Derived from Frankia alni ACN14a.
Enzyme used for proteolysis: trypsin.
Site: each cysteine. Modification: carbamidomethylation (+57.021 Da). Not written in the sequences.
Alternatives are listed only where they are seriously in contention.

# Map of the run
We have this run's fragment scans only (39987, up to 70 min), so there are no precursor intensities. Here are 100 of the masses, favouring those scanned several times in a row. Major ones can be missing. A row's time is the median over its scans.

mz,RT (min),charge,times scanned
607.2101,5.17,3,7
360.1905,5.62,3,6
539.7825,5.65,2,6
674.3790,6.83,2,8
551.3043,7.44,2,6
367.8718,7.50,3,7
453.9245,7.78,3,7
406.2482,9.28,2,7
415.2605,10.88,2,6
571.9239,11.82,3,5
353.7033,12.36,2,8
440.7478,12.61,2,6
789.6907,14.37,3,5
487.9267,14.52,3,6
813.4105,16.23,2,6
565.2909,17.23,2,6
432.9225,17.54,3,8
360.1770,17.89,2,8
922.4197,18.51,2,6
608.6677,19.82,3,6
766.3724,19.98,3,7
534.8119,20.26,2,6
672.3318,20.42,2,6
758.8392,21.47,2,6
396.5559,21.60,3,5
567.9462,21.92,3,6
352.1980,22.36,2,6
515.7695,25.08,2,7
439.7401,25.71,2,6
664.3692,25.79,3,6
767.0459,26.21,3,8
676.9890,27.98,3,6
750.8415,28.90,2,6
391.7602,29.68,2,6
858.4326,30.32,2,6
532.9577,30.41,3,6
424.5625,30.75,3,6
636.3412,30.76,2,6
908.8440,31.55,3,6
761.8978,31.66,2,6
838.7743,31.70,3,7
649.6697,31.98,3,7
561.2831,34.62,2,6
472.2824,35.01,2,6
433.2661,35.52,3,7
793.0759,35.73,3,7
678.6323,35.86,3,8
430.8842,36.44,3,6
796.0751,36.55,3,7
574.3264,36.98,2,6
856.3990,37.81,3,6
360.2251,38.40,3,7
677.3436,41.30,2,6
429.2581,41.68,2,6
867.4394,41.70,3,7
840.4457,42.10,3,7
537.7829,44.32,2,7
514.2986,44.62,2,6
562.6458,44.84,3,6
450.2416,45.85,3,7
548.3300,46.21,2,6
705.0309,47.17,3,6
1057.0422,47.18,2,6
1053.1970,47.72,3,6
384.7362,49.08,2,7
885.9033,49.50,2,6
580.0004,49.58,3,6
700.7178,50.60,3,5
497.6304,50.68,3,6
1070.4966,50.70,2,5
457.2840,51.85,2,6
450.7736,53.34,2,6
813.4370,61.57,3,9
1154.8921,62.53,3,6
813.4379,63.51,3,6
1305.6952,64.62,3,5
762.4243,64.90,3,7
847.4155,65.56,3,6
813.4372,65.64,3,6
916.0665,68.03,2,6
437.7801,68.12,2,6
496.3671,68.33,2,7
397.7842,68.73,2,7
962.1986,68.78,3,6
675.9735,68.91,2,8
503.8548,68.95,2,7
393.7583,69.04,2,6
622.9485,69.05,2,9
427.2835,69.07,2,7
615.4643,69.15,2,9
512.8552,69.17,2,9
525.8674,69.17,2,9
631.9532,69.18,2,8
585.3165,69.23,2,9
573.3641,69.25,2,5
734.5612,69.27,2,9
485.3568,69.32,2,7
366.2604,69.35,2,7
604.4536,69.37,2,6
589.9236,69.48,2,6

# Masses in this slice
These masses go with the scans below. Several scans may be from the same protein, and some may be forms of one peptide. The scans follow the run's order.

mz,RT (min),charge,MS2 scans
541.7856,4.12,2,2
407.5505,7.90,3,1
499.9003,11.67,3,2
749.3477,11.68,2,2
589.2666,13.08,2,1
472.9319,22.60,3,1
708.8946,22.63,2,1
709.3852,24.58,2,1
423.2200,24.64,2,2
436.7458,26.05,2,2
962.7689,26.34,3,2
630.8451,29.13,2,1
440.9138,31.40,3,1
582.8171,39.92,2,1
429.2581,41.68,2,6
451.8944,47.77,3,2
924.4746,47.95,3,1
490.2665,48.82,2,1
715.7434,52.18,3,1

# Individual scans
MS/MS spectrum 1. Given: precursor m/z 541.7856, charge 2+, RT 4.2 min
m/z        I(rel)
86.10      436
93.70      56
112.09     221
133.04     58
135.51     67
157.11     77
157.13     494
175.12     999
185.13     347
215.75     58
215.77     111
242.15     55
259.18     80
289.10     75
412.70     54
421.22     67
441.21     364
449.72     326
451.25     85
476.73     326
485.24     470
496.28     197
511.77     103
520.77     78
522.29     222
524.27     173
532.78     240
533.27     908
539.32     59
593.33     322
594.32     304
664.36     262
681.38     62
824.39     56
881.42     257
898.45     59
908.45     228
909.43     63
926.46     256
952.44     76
Fragment ions: 86.10 imm L/I, 112.09 imm R-17, 133.04 imm C(cam), 157.11 y1-18, 157.13 a2, 175.12 y1, 185.13 b2, 242.15 b3, 289.10 internal AGC, 412.70 y7-17^2, 421.22 y7^2, 441.21 y8-17^2, 449.72 y8^2, 451.25 y3-17, 476.73 y9-17^2, 485.24 y9^2, 522.29 y4-17, 532.78 precursor-18^2, 533.27 precursor-17^2, 539.32 y4, 593.33 y5-17, 664.36 y6-17, 681.38 y6, 881.42 y8-17, 898.45 y8, 908.45 b9
Rank 1: LAGCAAAHRR - 99%
From: Mycothiol-dependent maleylpyruvate isomerase metal-binding domain-containing protein (FRAAL6831, Q0RAT6)

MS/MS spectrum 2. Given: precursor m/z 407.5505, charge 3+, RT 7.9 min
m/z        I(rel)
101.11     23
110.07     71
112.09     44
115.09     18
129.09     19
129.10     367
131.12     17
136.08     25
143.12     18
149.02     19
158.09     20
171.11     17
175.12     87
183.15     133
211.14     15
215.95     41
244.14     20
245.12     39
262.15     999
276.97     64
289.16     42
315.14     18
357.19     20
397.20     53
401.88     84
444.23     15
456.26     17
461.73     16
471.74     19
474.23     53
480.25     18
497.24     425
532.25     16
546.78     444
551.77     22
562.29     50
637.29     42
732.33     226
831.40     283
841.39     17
Fragment ions: 101.11 a1, 112.09 imm R-17, 136.08 imm Y, 143.12 internal VA-28, 158.09 y1-17, 171.11 internal VA, 175.12 y1, 211.14 b2-17, 244.14 y2-18, 245.12 y2-17, 262.15 y2, 357.19 internal AER, 397.20 y6^2, 401.88 precursor-17^3, 456.26 internal VAER, 461.73 y7^2, 471.74 b8-17^2, 474.23 y4, 480.25 b8^2, 497.24 y8^2, 532.25 internal RYPD, 546.78 y9^2, 637.29 y5
Rank 1: KVAERYPDSR - 99%
From: Integral membrane protein (FRAAL5129, Q0RFH4)

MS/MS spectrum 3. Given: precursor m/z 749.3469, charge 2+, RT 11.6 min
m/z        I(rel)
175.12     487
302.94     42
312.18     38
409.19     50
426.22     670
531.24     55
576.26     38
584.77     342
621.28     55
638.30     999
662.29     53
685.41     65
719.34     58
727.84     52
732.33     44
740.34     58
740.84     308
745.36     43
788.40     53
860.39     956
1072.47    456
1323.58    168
Fragment ions: 175.12 y1, 312.18 y2, 409.19 y3-17, 426.22 y3, 531.24 internal DCVR, 584.77 y9^2, 621.28 y5-17, 638.30 y5, 662.29 b11^2, 740.34 precursor-18^2, 740.84 precursor-17^2, 745.36 b6, 860.39 b7, 1072.47 b9, 1323.58 b11
Rank 1: ITDCVRDPDNHR - 99%
From: Uncharacterized protein (FRAAL1649, Q0RQ72)

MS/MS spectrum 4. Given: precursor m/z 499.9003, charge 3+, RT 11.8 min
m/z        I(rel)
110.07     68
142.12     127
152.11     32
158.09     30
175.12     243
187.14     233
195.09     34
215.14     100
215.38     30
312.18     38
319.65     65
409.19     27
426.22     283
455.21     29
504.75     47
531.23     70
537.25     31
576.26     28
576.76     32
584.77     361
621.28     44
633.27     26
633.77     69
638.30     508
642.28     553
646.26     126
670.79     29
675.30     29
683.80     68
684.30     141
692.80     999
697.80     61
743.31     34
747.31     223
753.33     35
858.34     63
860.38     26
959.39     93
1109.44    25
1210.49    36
The same neutral mass as scan 3, at another charge and at about the same time. The peaks in common include that scan's y1, y2, y3, y5 and y9^2.
Fragment ions: 110.07 imm H, 158.09 y1-17, 175.12 y1, 187.14 a2, 215.14 b2, 312.18 y2, 319.65 y5^2, 409.19 y3-17, 426.22 y3, 455.21 y7^2, 504.75 y8^2, 531.23 internal DCVR, 576.26 y9-17^2, 576.76 y9-17^2 isotope, 584.77 y9^2, 621.28 y5-17, 633.27 y10-18^2, 633.77 y10-17^2, 638.30 y5, 642.28 y10^2, 683.80 y11-18^2, 684.30 y11-17^2, 692.80 y11^2, 753.33 y6
Rank 1: ITDCVRDPDNHR - 99%
From: Uncharacterized protein (FRAAL1649, Q0RQ72)

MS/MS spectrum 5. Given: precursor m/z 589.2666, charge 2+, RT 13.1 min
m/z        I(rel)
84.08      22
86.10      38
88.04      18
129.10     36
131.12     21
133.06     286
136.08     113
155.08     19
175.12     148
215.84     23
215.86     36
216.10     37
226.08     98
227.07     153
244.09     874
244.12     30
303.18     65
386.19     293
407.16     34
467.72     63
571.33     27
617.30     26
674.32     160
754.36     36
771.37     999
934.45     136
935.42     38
Fragment ions: 88.04 a1, 136.08 imm Y, 155.08 internal PG, 175.12 y1, 216.10 a2, 226.08 b2-18, 227.07 b2-17, 244.09 b2, 303.18 y2, 386.19 y7^2, 407.16 b3, 467.72 y8^2, 617.30 y5, 674.32 y6, 754.36 y7-17, 771.37 y7, 934.45 y8
Rank 1: DQYPGGQEQR - 99%
From: Mycothiol-dependent maleylpyruvate isomerase metal-binding domain-containing protein (FRAAL6831, Q0RAT6)

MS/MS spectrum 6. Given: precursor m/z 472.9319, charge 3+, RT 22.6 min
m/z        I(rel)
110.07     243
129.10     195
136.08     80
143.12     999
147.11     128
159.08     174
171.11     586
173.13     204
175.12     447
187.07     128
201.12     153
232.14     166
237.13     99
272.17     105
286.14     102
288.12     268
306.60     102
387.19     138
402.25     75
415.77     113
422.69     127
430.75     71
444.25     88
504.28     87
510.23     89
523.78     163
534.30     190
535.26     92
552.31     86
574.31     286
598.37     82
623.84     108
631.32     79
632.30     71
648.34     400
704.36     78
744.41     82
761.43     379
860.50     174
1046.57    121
Fragment ions: 143.12 a2, 159.08 internal TG, 171.11 b2, 173.13 internal VT-28, 175.12 y1, 187.07 internal GE, 201.12 internal VT, 286.14 internal GEV, 288.12 internal TGE, 387.19 internal VTGE, 430.75 y8^2, 523.78 y10^2, 534.30 y5, 574.31 y11^2, 623.84 y12^2, 631.32 y6-17, 648.34 y6, 744.41 y7-17, 761.43 y7, 860.50 y8
Rank 1: AVVTGEVLNGSSKR - 99%
From: Uncharacterized protein (FRAAL1649, Q0RQ72)

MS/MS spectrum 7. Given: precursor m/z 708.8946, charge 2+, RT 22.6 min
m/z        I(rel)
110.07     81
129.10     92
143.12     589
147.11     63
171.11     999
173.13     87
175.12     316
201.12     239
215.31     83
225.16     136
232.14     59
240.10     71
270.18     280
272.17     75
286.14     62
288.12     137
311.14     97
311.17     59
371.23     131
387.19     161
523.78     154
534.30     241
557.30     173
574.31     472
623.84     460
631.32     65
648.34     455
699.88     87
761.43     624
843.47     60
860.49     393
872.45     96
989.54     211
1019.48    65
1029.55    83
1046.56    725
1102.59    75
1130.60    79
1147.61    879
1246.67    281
Same neutral mass as scan 6, at another charge and at about the same time. The peaks in common include that scan's y1, y5, y6, y7, y8, y10^2, y11^2 and y12^2.
Fragment ions: 143.12 a2, 171.11 b2, 173.13 internal VT-28, 175.12 y1, 201.12 internal VT, 270.18 b3, 286.14 internal GEV, 288.12 internal TGE, 371.23 b4, 387.19 internal VTGE, 523.78 y10^2, 534.30 y5, 574.31 y11^2, 623.84 y12^2, 631.32 y6-17, 648.34 y6, 761.43 y7, 843.47 y8-17, 860.49 y8, 989.54 y9, 1046.56 y10, 1147.61 y11, 1246.67 y12
Rank 1: AVVTGEVLNGSSKR - 99%
From: Uncharacterized protein (FRAAL1649, Q0RQ72)

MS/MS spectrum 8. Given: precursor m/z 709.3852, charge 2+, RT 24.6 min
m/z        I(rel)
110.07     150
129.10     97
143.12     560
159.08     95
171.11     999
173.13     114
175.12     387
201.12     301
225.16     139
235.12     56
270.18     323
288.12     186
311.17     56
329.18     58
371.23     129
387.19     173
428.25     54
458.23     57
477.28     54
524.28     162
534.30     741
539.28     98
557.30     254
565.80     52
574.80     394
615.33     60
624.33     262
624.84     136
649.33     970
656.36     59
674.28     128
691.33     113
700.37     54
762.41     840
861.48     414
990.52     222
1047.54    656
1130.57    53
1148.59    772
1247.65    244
Relative to scan 7, the neutral mass is about 0.98 Da heavier. The peaks in common include scan 7's b2, b3, b4, y1 and y5. Moved by the same mass: that scan's y6 to 649.33, y7 to 762.41, y8 to 861.48, y9 to 990.52, y10 to 1047.54.
Fragment ions: 143.12 a2, 159.08 internal TG, 171.11 b2, 173.13 internal VT-28, 175.12 y1, 201.12 internal VT, 270.18 b3, 288.12 internal TGE, 371.23 b4, 387.19 internal VTGE, 428.25 b5, 477.28 y4, 524.28 y10^2, 534.30 y5, 539.28 b6-18, 557.30 b6, 574.80 y11^2, 615.33 y12-18^2, 624.33 y12^2, 649.33 y6, 656.36 b7, 762.41 y7, 861.48 y8, 990.52 y9, 1047.54 y10, 1130.57 y11-18, 1148.59 y11, 1247.65 y12
Rank 1: AVVTGEVLN[+0.9840]GSSKR - 99%
From: Uncharacterized protein (FRAAL1649, Q0RQ72)

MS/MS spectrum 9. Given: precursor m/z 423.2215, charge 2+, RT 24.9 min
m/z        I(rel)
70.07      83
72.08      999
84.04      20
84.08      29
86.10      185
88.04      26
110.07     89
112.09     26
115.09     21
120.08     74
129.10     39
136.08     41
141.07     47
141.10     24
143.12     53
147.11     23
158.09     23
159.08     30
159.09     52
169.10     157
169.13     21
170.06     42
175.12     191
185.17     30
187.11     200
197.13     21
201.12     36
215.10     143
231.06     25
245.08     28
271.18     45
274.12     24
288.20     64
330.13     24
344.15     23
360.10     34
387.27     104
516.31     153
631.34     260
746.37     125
Fragment ions: 72.08 imm V, 84.04 imm E-18, 86.10 imm L/I, 88.04 imm D, 112.09 imm R-17, 158.09 y1-17, 175.12 y1, 187.11 a2, 215.10 b2, 231.06 internal DD, 245.08 internal DE, 271.18 y2-17, 288.20 y2, 330.13 b3, 344.15 internal DEV, 360.10 internal DDE, 387.27 y3, 516.31 y4, 631.34 y5, 746.37 y6
Rank 1: VDDEVLR - 99%
From: Mycothiol-dependent maleylpyruvate isomerase metal-binding domain-containing protein (FRAAL6831, Q0RAT6)

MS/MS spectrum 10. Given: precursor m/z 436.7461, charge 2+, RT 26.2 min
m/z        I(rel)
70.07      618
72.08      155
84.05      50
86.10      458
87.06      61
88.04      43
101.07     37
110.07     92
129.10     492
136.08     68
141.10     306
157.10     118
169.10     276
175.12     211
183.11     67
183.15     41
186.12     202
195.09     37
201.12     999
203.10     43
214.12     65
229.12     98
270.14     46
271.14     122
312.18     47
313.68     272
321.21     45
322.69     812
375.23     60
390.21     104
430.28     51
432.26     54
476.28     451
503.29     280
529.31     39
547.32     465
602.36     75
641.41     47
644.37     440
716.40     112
Fragment ions: 70.07 imm P, 72.08 imm V, 86.10 imm L/I, 88.04 a1, 141.10 internal PA-28, 169.10 internal PA, 175.12 y1, 201.12 a2, 203.10 internal TT, 229.12 b2, 270.14 internal PAT, 313.68 y6-18^2, 322.69 y6^2, 375.23 y3, 476.28 y4, 529.31 y5-18, 547.32 y5, 644.37 y6
Rank 1: DLPATTVR - 99%
From: Mycothiol-dependent maleylpyruvate isomerase metal-binding domain-containing protein (FRAAL6831, Q0RAT6)

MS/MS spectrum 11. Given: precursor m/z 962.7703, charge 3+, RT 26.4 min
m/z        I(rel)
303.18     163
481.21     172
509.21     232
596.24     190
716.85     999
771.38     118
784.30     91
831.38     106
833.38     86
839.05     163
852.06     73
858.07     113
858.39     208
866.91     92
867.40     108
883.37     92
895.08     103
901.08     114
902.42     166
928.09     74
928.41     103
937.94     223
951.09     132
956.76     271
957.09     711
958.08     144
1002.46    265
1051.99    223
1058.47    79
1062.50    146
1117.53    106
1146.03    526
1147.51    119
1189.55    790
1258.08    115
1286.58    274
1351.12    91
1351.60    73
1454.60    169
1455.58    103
Fragment ions: 303.18 y2, 481.21 a5, 509.21 b5, 596.24 b6, 716.85 y12^2, 771.38 y7, 784.30 b8, 831.38 y15^2, 858.39 y16-17^2, 866.91 y16^2, 867.40 y16^2 isotope, 883.37 b9, 901.08 y26^3, 902.42 y17^2, 937.94 y18^2, 956.76 precursor-18^3, 957.09 precursor-17^3, 1002.46 y19^2, 1051.99 y20^2, 1058.47 b21^2, 1062.50 y9, 1117.53 y21^2, 1146.03 y22^2, 1189.55 y23^2, 1258.08 y24^2, 1286.58 y25^2, 1454.60 b16
Rank 1: NAEGHSGMVEAAAGGDVRDQYPGGQEQR - 99%
From: Mycothiol-dependent maleylpyruvate isomerase metal-binding domain-containing protein (FRAAL6831, Q0RAT6)

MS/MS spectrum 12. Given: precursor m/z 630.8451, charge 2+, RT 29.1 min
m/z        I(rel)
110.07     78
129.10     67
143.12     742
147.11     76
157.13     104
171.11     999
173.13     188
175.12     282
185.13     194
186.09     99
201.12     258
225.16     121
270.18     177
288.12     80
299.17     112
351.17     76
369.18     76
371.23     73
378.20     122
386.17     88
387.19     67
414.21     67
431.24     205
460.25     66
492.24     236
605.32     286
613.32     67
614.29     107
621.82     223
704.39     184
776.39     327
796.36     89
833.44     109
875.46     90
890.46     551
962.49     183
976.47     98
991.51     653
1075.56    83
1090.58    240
Relative to scan 6, the neutral mass is about 156.10 Da lighter. The peaks in common include scan 6's b2. Shifted by that mass: that scan's y5 to 378.20 (y4 here), y6 to 492.24 (y5 here), y7 to 605.32 (y6 here), y8 to 704.39 (y7 here).
Fragment ions: 129.10 y1-18, 143.12 a2, 147.11 y1, 171.11 b2, 173.13 internal VT-28, 201.12 internal VT, 270.18 b3, 288.12 internal TGE, 371.23 b4, 378.20 y4, 387.19 internal VTGE, 492.24 y5, 605.32 y6, 704.39 y7, 833.44 y8, 890.46 y9, 991.51 y10, 1090.58 y11
Rank 1: AVVTGEVLNGSSK - 99%
From: Uncharacterized protein (FRAAL1649, Q0RQ72)

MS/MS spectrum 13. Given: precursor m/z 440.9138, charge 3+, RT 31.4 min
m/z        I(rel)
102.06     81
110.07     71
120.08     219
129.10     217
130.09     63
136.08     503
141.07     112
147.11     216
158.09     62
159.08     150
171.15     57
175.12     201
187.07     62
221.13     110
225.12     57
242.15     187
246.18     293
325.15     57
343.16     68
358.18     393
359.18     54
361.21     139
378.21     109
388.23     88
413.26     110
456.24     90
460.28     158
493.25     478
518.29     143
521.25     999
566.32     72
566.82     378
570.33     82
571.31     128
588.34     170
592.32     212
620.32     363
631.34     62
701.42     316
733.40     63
Fragment ions: 129.10 y1-18, 130.09 y1-17, 136.08 imm Y, 147.11 y1, 242.15 internal IQ, 246.18 y2, 343.16 internal QVD, 358.18 b3, 361.21 y3, 456.24 internal IQVD, 460.28 y4, 493.25 a4, 521.25 b4, 570.33 y5-18, 571.31 y5-17, 588.34 y5, 592.32 a5, 620.32 b5, 701.42 y6, 733.40 b6
Rank 1: RSNYVIQVDVK - 99%
From: Uncharacterized protein (FRAAL1649, Q0RQ72)

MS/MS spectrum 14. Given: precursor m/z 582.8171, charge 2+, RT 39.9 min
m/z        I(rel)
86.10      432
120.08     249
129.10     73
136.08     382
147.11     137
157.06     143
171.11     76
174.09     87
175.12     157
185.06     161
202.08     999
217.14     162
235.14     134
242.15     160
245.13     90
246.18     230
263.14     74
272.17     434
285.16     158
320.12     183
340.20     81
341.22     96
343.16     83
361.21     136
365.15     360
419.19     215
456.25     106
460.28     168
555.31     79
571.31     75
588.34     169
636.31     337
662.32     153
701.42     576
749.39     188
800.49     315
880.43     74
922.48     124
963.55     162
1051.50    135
Relative to scan 13, this peptide measures about 156.10 Da lighter. Recurring here: that scan's y1, y2, y4, y5 and y6. Shifted by that mass: that scan's b3 to 202.08 (b2 here), b4 to 365.15 (b3 here).
Fragment ions: 86.10 imm L/I, 129.10 y1-18, 136.08 imm Y, 147.11 y1, 174.09 a2, 185.06 b2-17, 202.08 b2, 235.14 internal YV-28, 242.15 internal IQ, 246.18 y2, 263.14 internal YV, 341.22 internal VIQ, 343.16 internal QVD, 365.15 b3, 456.25 internal IQVD, 460.28 y4, 571.31 y5-17, 588.34 y5, 701.42 y6, 800.49 y7, 963.55 y8
Rank 1: SNYVIQVDVK - 99%
From: Uncharacterized protein (FRAAL1649, Q0RQ72)

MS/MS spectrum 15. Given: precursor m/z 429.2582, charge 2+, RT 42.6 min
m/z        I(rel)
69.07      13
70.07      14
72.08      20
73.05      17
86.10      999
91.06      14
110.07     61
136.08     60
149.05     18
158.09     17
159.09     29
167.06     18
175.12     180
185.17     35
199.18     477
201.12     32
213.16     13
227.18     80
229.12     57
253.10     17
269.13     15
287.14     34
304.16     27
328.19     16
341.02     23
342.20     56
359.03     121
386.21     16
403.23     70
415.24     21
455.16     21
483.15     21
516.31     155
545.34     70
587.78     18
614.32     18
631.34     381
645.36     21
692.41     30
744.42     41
Fragment ions: 72.08 imm V, 86.10 imm L/I, 158.09 y1-17, 175.12 y1, 185.17 internal LV-28, 199.18 a2, 201.12 internal LD-28, 213.16 internal LV, 227.18 b2, 229.12 internal LD, 287.14 y2-17, 304.16 y2, 328.19 internal DLV, 342.20 b3, 386.21 y3-17, 403.23 y3, 516.31 y4, 614.32 y5-17, 631.34 y5, 744.42 y6
Rank 1: LLDLVER - 99%
From: Mycothiol-dependent maleylpyruvate isomerase metal-binding domain-containing protein (FRAAL6831, Q0RAT6)

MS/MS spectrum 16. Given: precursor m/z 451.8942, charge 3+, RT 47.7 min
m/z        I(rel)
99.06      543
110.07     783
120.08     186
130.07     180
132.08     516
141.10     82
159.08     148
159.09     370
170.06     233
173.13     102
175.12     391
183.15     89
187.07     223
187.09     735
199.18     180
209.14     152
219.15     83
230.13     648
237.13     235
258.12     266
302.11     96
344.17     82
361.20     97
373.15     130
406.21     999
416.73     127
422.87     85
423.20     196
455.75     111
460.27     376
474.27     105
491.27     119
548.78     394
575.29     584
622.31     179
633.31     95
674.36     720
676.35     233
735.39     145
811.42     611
Fragment ions: 110.07 imm H, 159.08 internal DA-28, 159.09 imm W, 175.12 y1, 187.07 internal DA, 209.14 internal VH-28, 230.13 a2, 237.13 internal VH, 258.12 b2, 302.11 internal WD, 344.17 y2-17, 361.20 y2, 373.15 b3, 406.21 y6^2, 423.20 internal DAVH, 455.75 y7^2, 460.27 y3, 491.27 y8^2, 548.78 y9^2, 575.29 y4, 633.31 y10-17^2, 674.36 y5, 811.42 y6
Rank 1: AWDAVHVDVWR - 99%
From: Mycothiol-dependent maleylpyruvate isomerase metal-binding domain-containing protein (FRAAL6831, Q0RAT6)

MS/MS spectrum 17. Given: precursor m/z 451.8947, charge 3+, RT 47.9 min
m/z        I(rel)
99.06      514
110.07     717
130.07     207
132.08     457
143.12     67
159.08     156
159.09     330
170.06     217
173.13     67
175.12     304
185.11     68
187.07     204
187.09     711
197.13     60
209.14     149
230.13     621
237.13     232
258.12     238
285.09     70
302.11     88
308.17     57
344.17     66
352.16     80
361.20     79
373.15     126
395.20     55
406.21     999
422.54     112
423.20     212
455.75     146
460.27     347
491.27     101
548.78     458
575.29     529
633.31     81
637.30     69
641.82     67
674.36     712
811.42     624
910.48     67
Same precursor as scan 16 and at about the same time. Recurring here: that scan's y3, y4, y5, y6, y6^2, y7^2, y8^2 and y9^2.
Fragment ions: 110.07 imm H, 159.08 internal DA-28, 159.09 imm W, 175.12 y1, 187.07 internal DA, 209.14 internal VH-28, 230.13 a2, 237.13 internal VH, 258.12 b2, 302.11 internal WD, 308.17 internal AVH, 344.17 y2-17, 352.16 internal HVD, 361.20 y2, 373.15 b3, 406.21 y6^2, 423.20 internal DAVH, 455.75 y7^2, 460.27 y3, 491.27 y8^2, 548.78 y9^2, 575.29 y4, 633.31 y10-17^2, 641.82 y10^2, 674.36 y5, 811.42 y6, 910.48 y7
Rank 1: AWDAVHVDVWR - 99%
From: Mycothiol-dependent maleylpyruvate isomerase metal-binding domain-containing protein (FRAAL6831, Q0RAT6)

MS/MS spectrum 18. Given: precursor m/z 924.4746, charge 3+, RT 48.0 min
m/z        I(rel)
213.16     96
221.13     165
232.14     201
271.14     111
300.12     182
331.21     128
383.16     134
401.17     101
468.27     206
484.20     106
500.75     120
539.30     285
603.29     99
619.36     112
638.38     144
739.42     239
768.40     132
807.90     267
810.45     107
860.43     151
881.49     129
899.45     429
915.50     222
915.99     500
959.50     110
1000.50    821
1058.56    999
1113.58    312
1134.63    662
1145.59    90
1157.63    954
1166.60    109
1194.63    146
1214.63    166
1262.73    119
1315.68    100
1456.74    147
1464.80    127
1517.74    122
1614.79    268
Fragment ions: 221.13 a2, 232.14 y2, 300.12 internal PSD, 331.21 y3, 401.17 internal PSDT, 468.27 y4, 500.75 y9^2, 539.30 y5, 619.36 b5, 638.38 y6, 739.42 y7, 807.90 y15^2, 899.45 y8, 1000.50 y9, 1058.56 b10, 1113.58 y10, 1157.63 b11, 1214.63 y11, 1315.68 y12, 1456.74 b14, 1517.74 y14, 1614.79 y15
Rank 1: TFTIRPVGADVPSDTTLTCTVAHVGR - 99%
From: Uncharacterized protein (FRAAL1649, Q0RQ72)

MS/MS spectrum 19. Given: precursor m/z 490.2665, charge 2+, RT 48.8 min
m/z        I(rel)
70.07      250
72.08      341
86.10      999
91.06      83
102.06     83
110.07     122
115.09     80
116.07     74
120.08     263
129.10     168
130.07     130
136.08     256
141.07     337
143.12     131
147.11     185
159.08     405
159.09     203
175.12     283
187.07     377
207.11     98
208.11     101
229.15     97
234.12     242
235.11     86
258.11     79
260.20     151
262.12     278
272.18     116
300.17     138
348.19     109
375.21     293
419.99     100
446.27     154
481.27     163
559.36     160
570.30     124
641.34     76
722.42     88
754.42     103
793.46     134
Fragment ions: 86.10 imm L/I, 129.10 y1-18, 136.08 imm Y, 147.11 y1, 159.08 a2, 159.09 imm W, 187.07 b2, 207.11 internal AY-28, 235.11 internal AY, 258.11 b3, 260.20 y2, 272.18 internal LW-28, 300.17 internal LW, 348.19 internal AYL, 446.27 y3, 481.27 precursor-18^2, 559.36 y4, 722.42 y5, 793.46 y6
Rank 1: ADAYLWIK - 99%
From: Glucanase (celA1, Q0RFZ3)

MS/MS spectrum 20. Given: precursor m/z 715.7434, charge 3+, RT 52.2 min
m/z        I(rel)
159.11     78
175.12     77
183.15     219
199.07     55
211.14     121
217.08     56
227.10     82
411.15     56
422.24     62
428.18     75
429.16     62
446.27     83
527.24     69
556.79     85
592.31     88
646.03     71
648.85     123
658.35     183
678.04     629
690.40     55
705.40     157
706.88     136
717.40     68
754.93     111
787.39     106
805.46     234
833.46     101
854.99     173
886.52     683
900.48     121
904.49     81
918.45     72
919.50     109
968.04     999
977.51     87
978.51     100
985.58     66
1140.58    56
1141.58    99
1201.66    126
Fragment ions: 175.12 y1, 183.15 a2, 211.14 b2, 227.10 internal PE, 422.24 y8^2, 556.79 y11^2, 592.31 y12^2, 648.85 y13^2, 678.04 y20^3, 705.40 y14^2, 754.93 y15^2, 805.46 y16^2, 854.99 y17^2, 968.04 y19^2
Rank 1: LPPEVTVLLAPGDRPSTAVGR - 90%
From: Mycothiol-dependent maleylpyruvate isomerase metal-binding domain-containing protein (FRAAL6831, Q0RAT6)
Probably mixed in: KVVDFAGPYYVAGQSIMVAK, charge 3, m/z 715.05; its peaks: 717.40 b7, 833.46 y8, 904.49 y9, 977.51 b9, 1140.58 b10

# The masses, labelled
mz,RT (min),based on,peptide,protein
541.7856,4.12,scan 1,LAGCAAAHRR,Mycothiol-dependent maleylpyruvate isomerase metal-binding domain-containing protein (Q0RAT6)
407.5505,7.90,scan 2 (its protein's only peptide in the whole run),KVAERYPDSR,Integral membrane protein (Q0RFH4) (rests on one peptide)
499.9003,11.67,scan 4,ITDCVRDPDNHR,Uncharacterized protein (Q0RQ72)
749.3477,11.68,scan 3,ITDCVRDPDNHR,Uncharacterized protein (Q0RQ72)
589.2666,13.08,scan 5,DQYPGGQEQR,Mycothiol-dependent maleylpyruvate isomerase metal-binding domain-containing protein (Q0RAT6)
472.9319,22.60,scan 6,AVVTGEVLNGSSKR,Uncharacterized protein (Q0RQ72)
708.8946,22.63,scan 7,AVVTGEVLNGSSKR,Uncharacterized protein (Q0RQ72)
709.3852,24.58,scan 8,AVVTGEVLN[+0.9840]GSSKR,Uncharacterized protein (Q0RQ72)
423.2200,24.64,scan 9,VDDEVLR,Mycothiol-dependent maleylpyruvate isomerase metal-binding domain-containing protein (Q0RAT6)
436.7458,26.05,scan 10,DLPATTVR,Mycothiol-dependent maleylpyruvate isomerase metal-binding domain-containing protein (Q0RAT6)
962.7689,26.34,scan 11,NAEGHSGMVEAAAGGDVRDQYPGGQEQR,Mycothiol-dependent maleylpyruvate isomerase metal-binding domain-containing protein (Q0RAT6)
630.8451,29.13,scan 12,AVVTGEVLNGSSK,Uncharacterized protein (Q0RQ72)
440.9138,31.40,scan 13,RSNYVIQVDVK,Uncharacterized protein (Q0RQ72)
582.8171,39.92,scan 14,SNYVIQVDVK,Uncharacterized protein (Q0RQ72)
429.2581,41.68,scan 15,LLDLVER,Mycothiol-dependent maleylpyruvate isomerase metal-binding domain-containing protein (Q0RAT6)
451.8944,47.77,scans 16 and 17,AWDAVHVDVWR,Mycothiol-dependent maleylpyruvate isomerase metal-binding domain-containing protein (Q0RAT6)
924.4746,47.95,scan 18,TFTIRPVGADVPSDTTLTCTVAHVGR,Uncharacterized protein (Q0RQ72)
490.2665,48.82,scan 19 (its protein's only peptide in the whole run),ADAYLWIK,celA1 (rests on one peptide)
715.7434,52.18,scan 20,LPPEVTVLLAPGDRPSTAVGR,Mycothiol-dependent maleylpyruvate isomerase metal-binding domain-containing protein (Q0RAT6)

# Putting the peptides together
- Scans 1, 5, 9, 10, 11, 15, 16, 17 and 20: 8 peptides of Mycothiol-dependent maleylpyruvate isomerase metal-binding domain-containing protein (FRAAL6831, Q0RAT6). These scans cover residues 38-61, 81-108, 117-124, 137-147 and 212-232 of its 267 residues.
- Scans 3, 4, 6, 7, 8, 12, 13, 14 and 18: 6 peptides of Uncharacterized protein (FRAAL1649, Q0RQ72). These scans cover residues 20-55 and 78-103 of its 107 residues.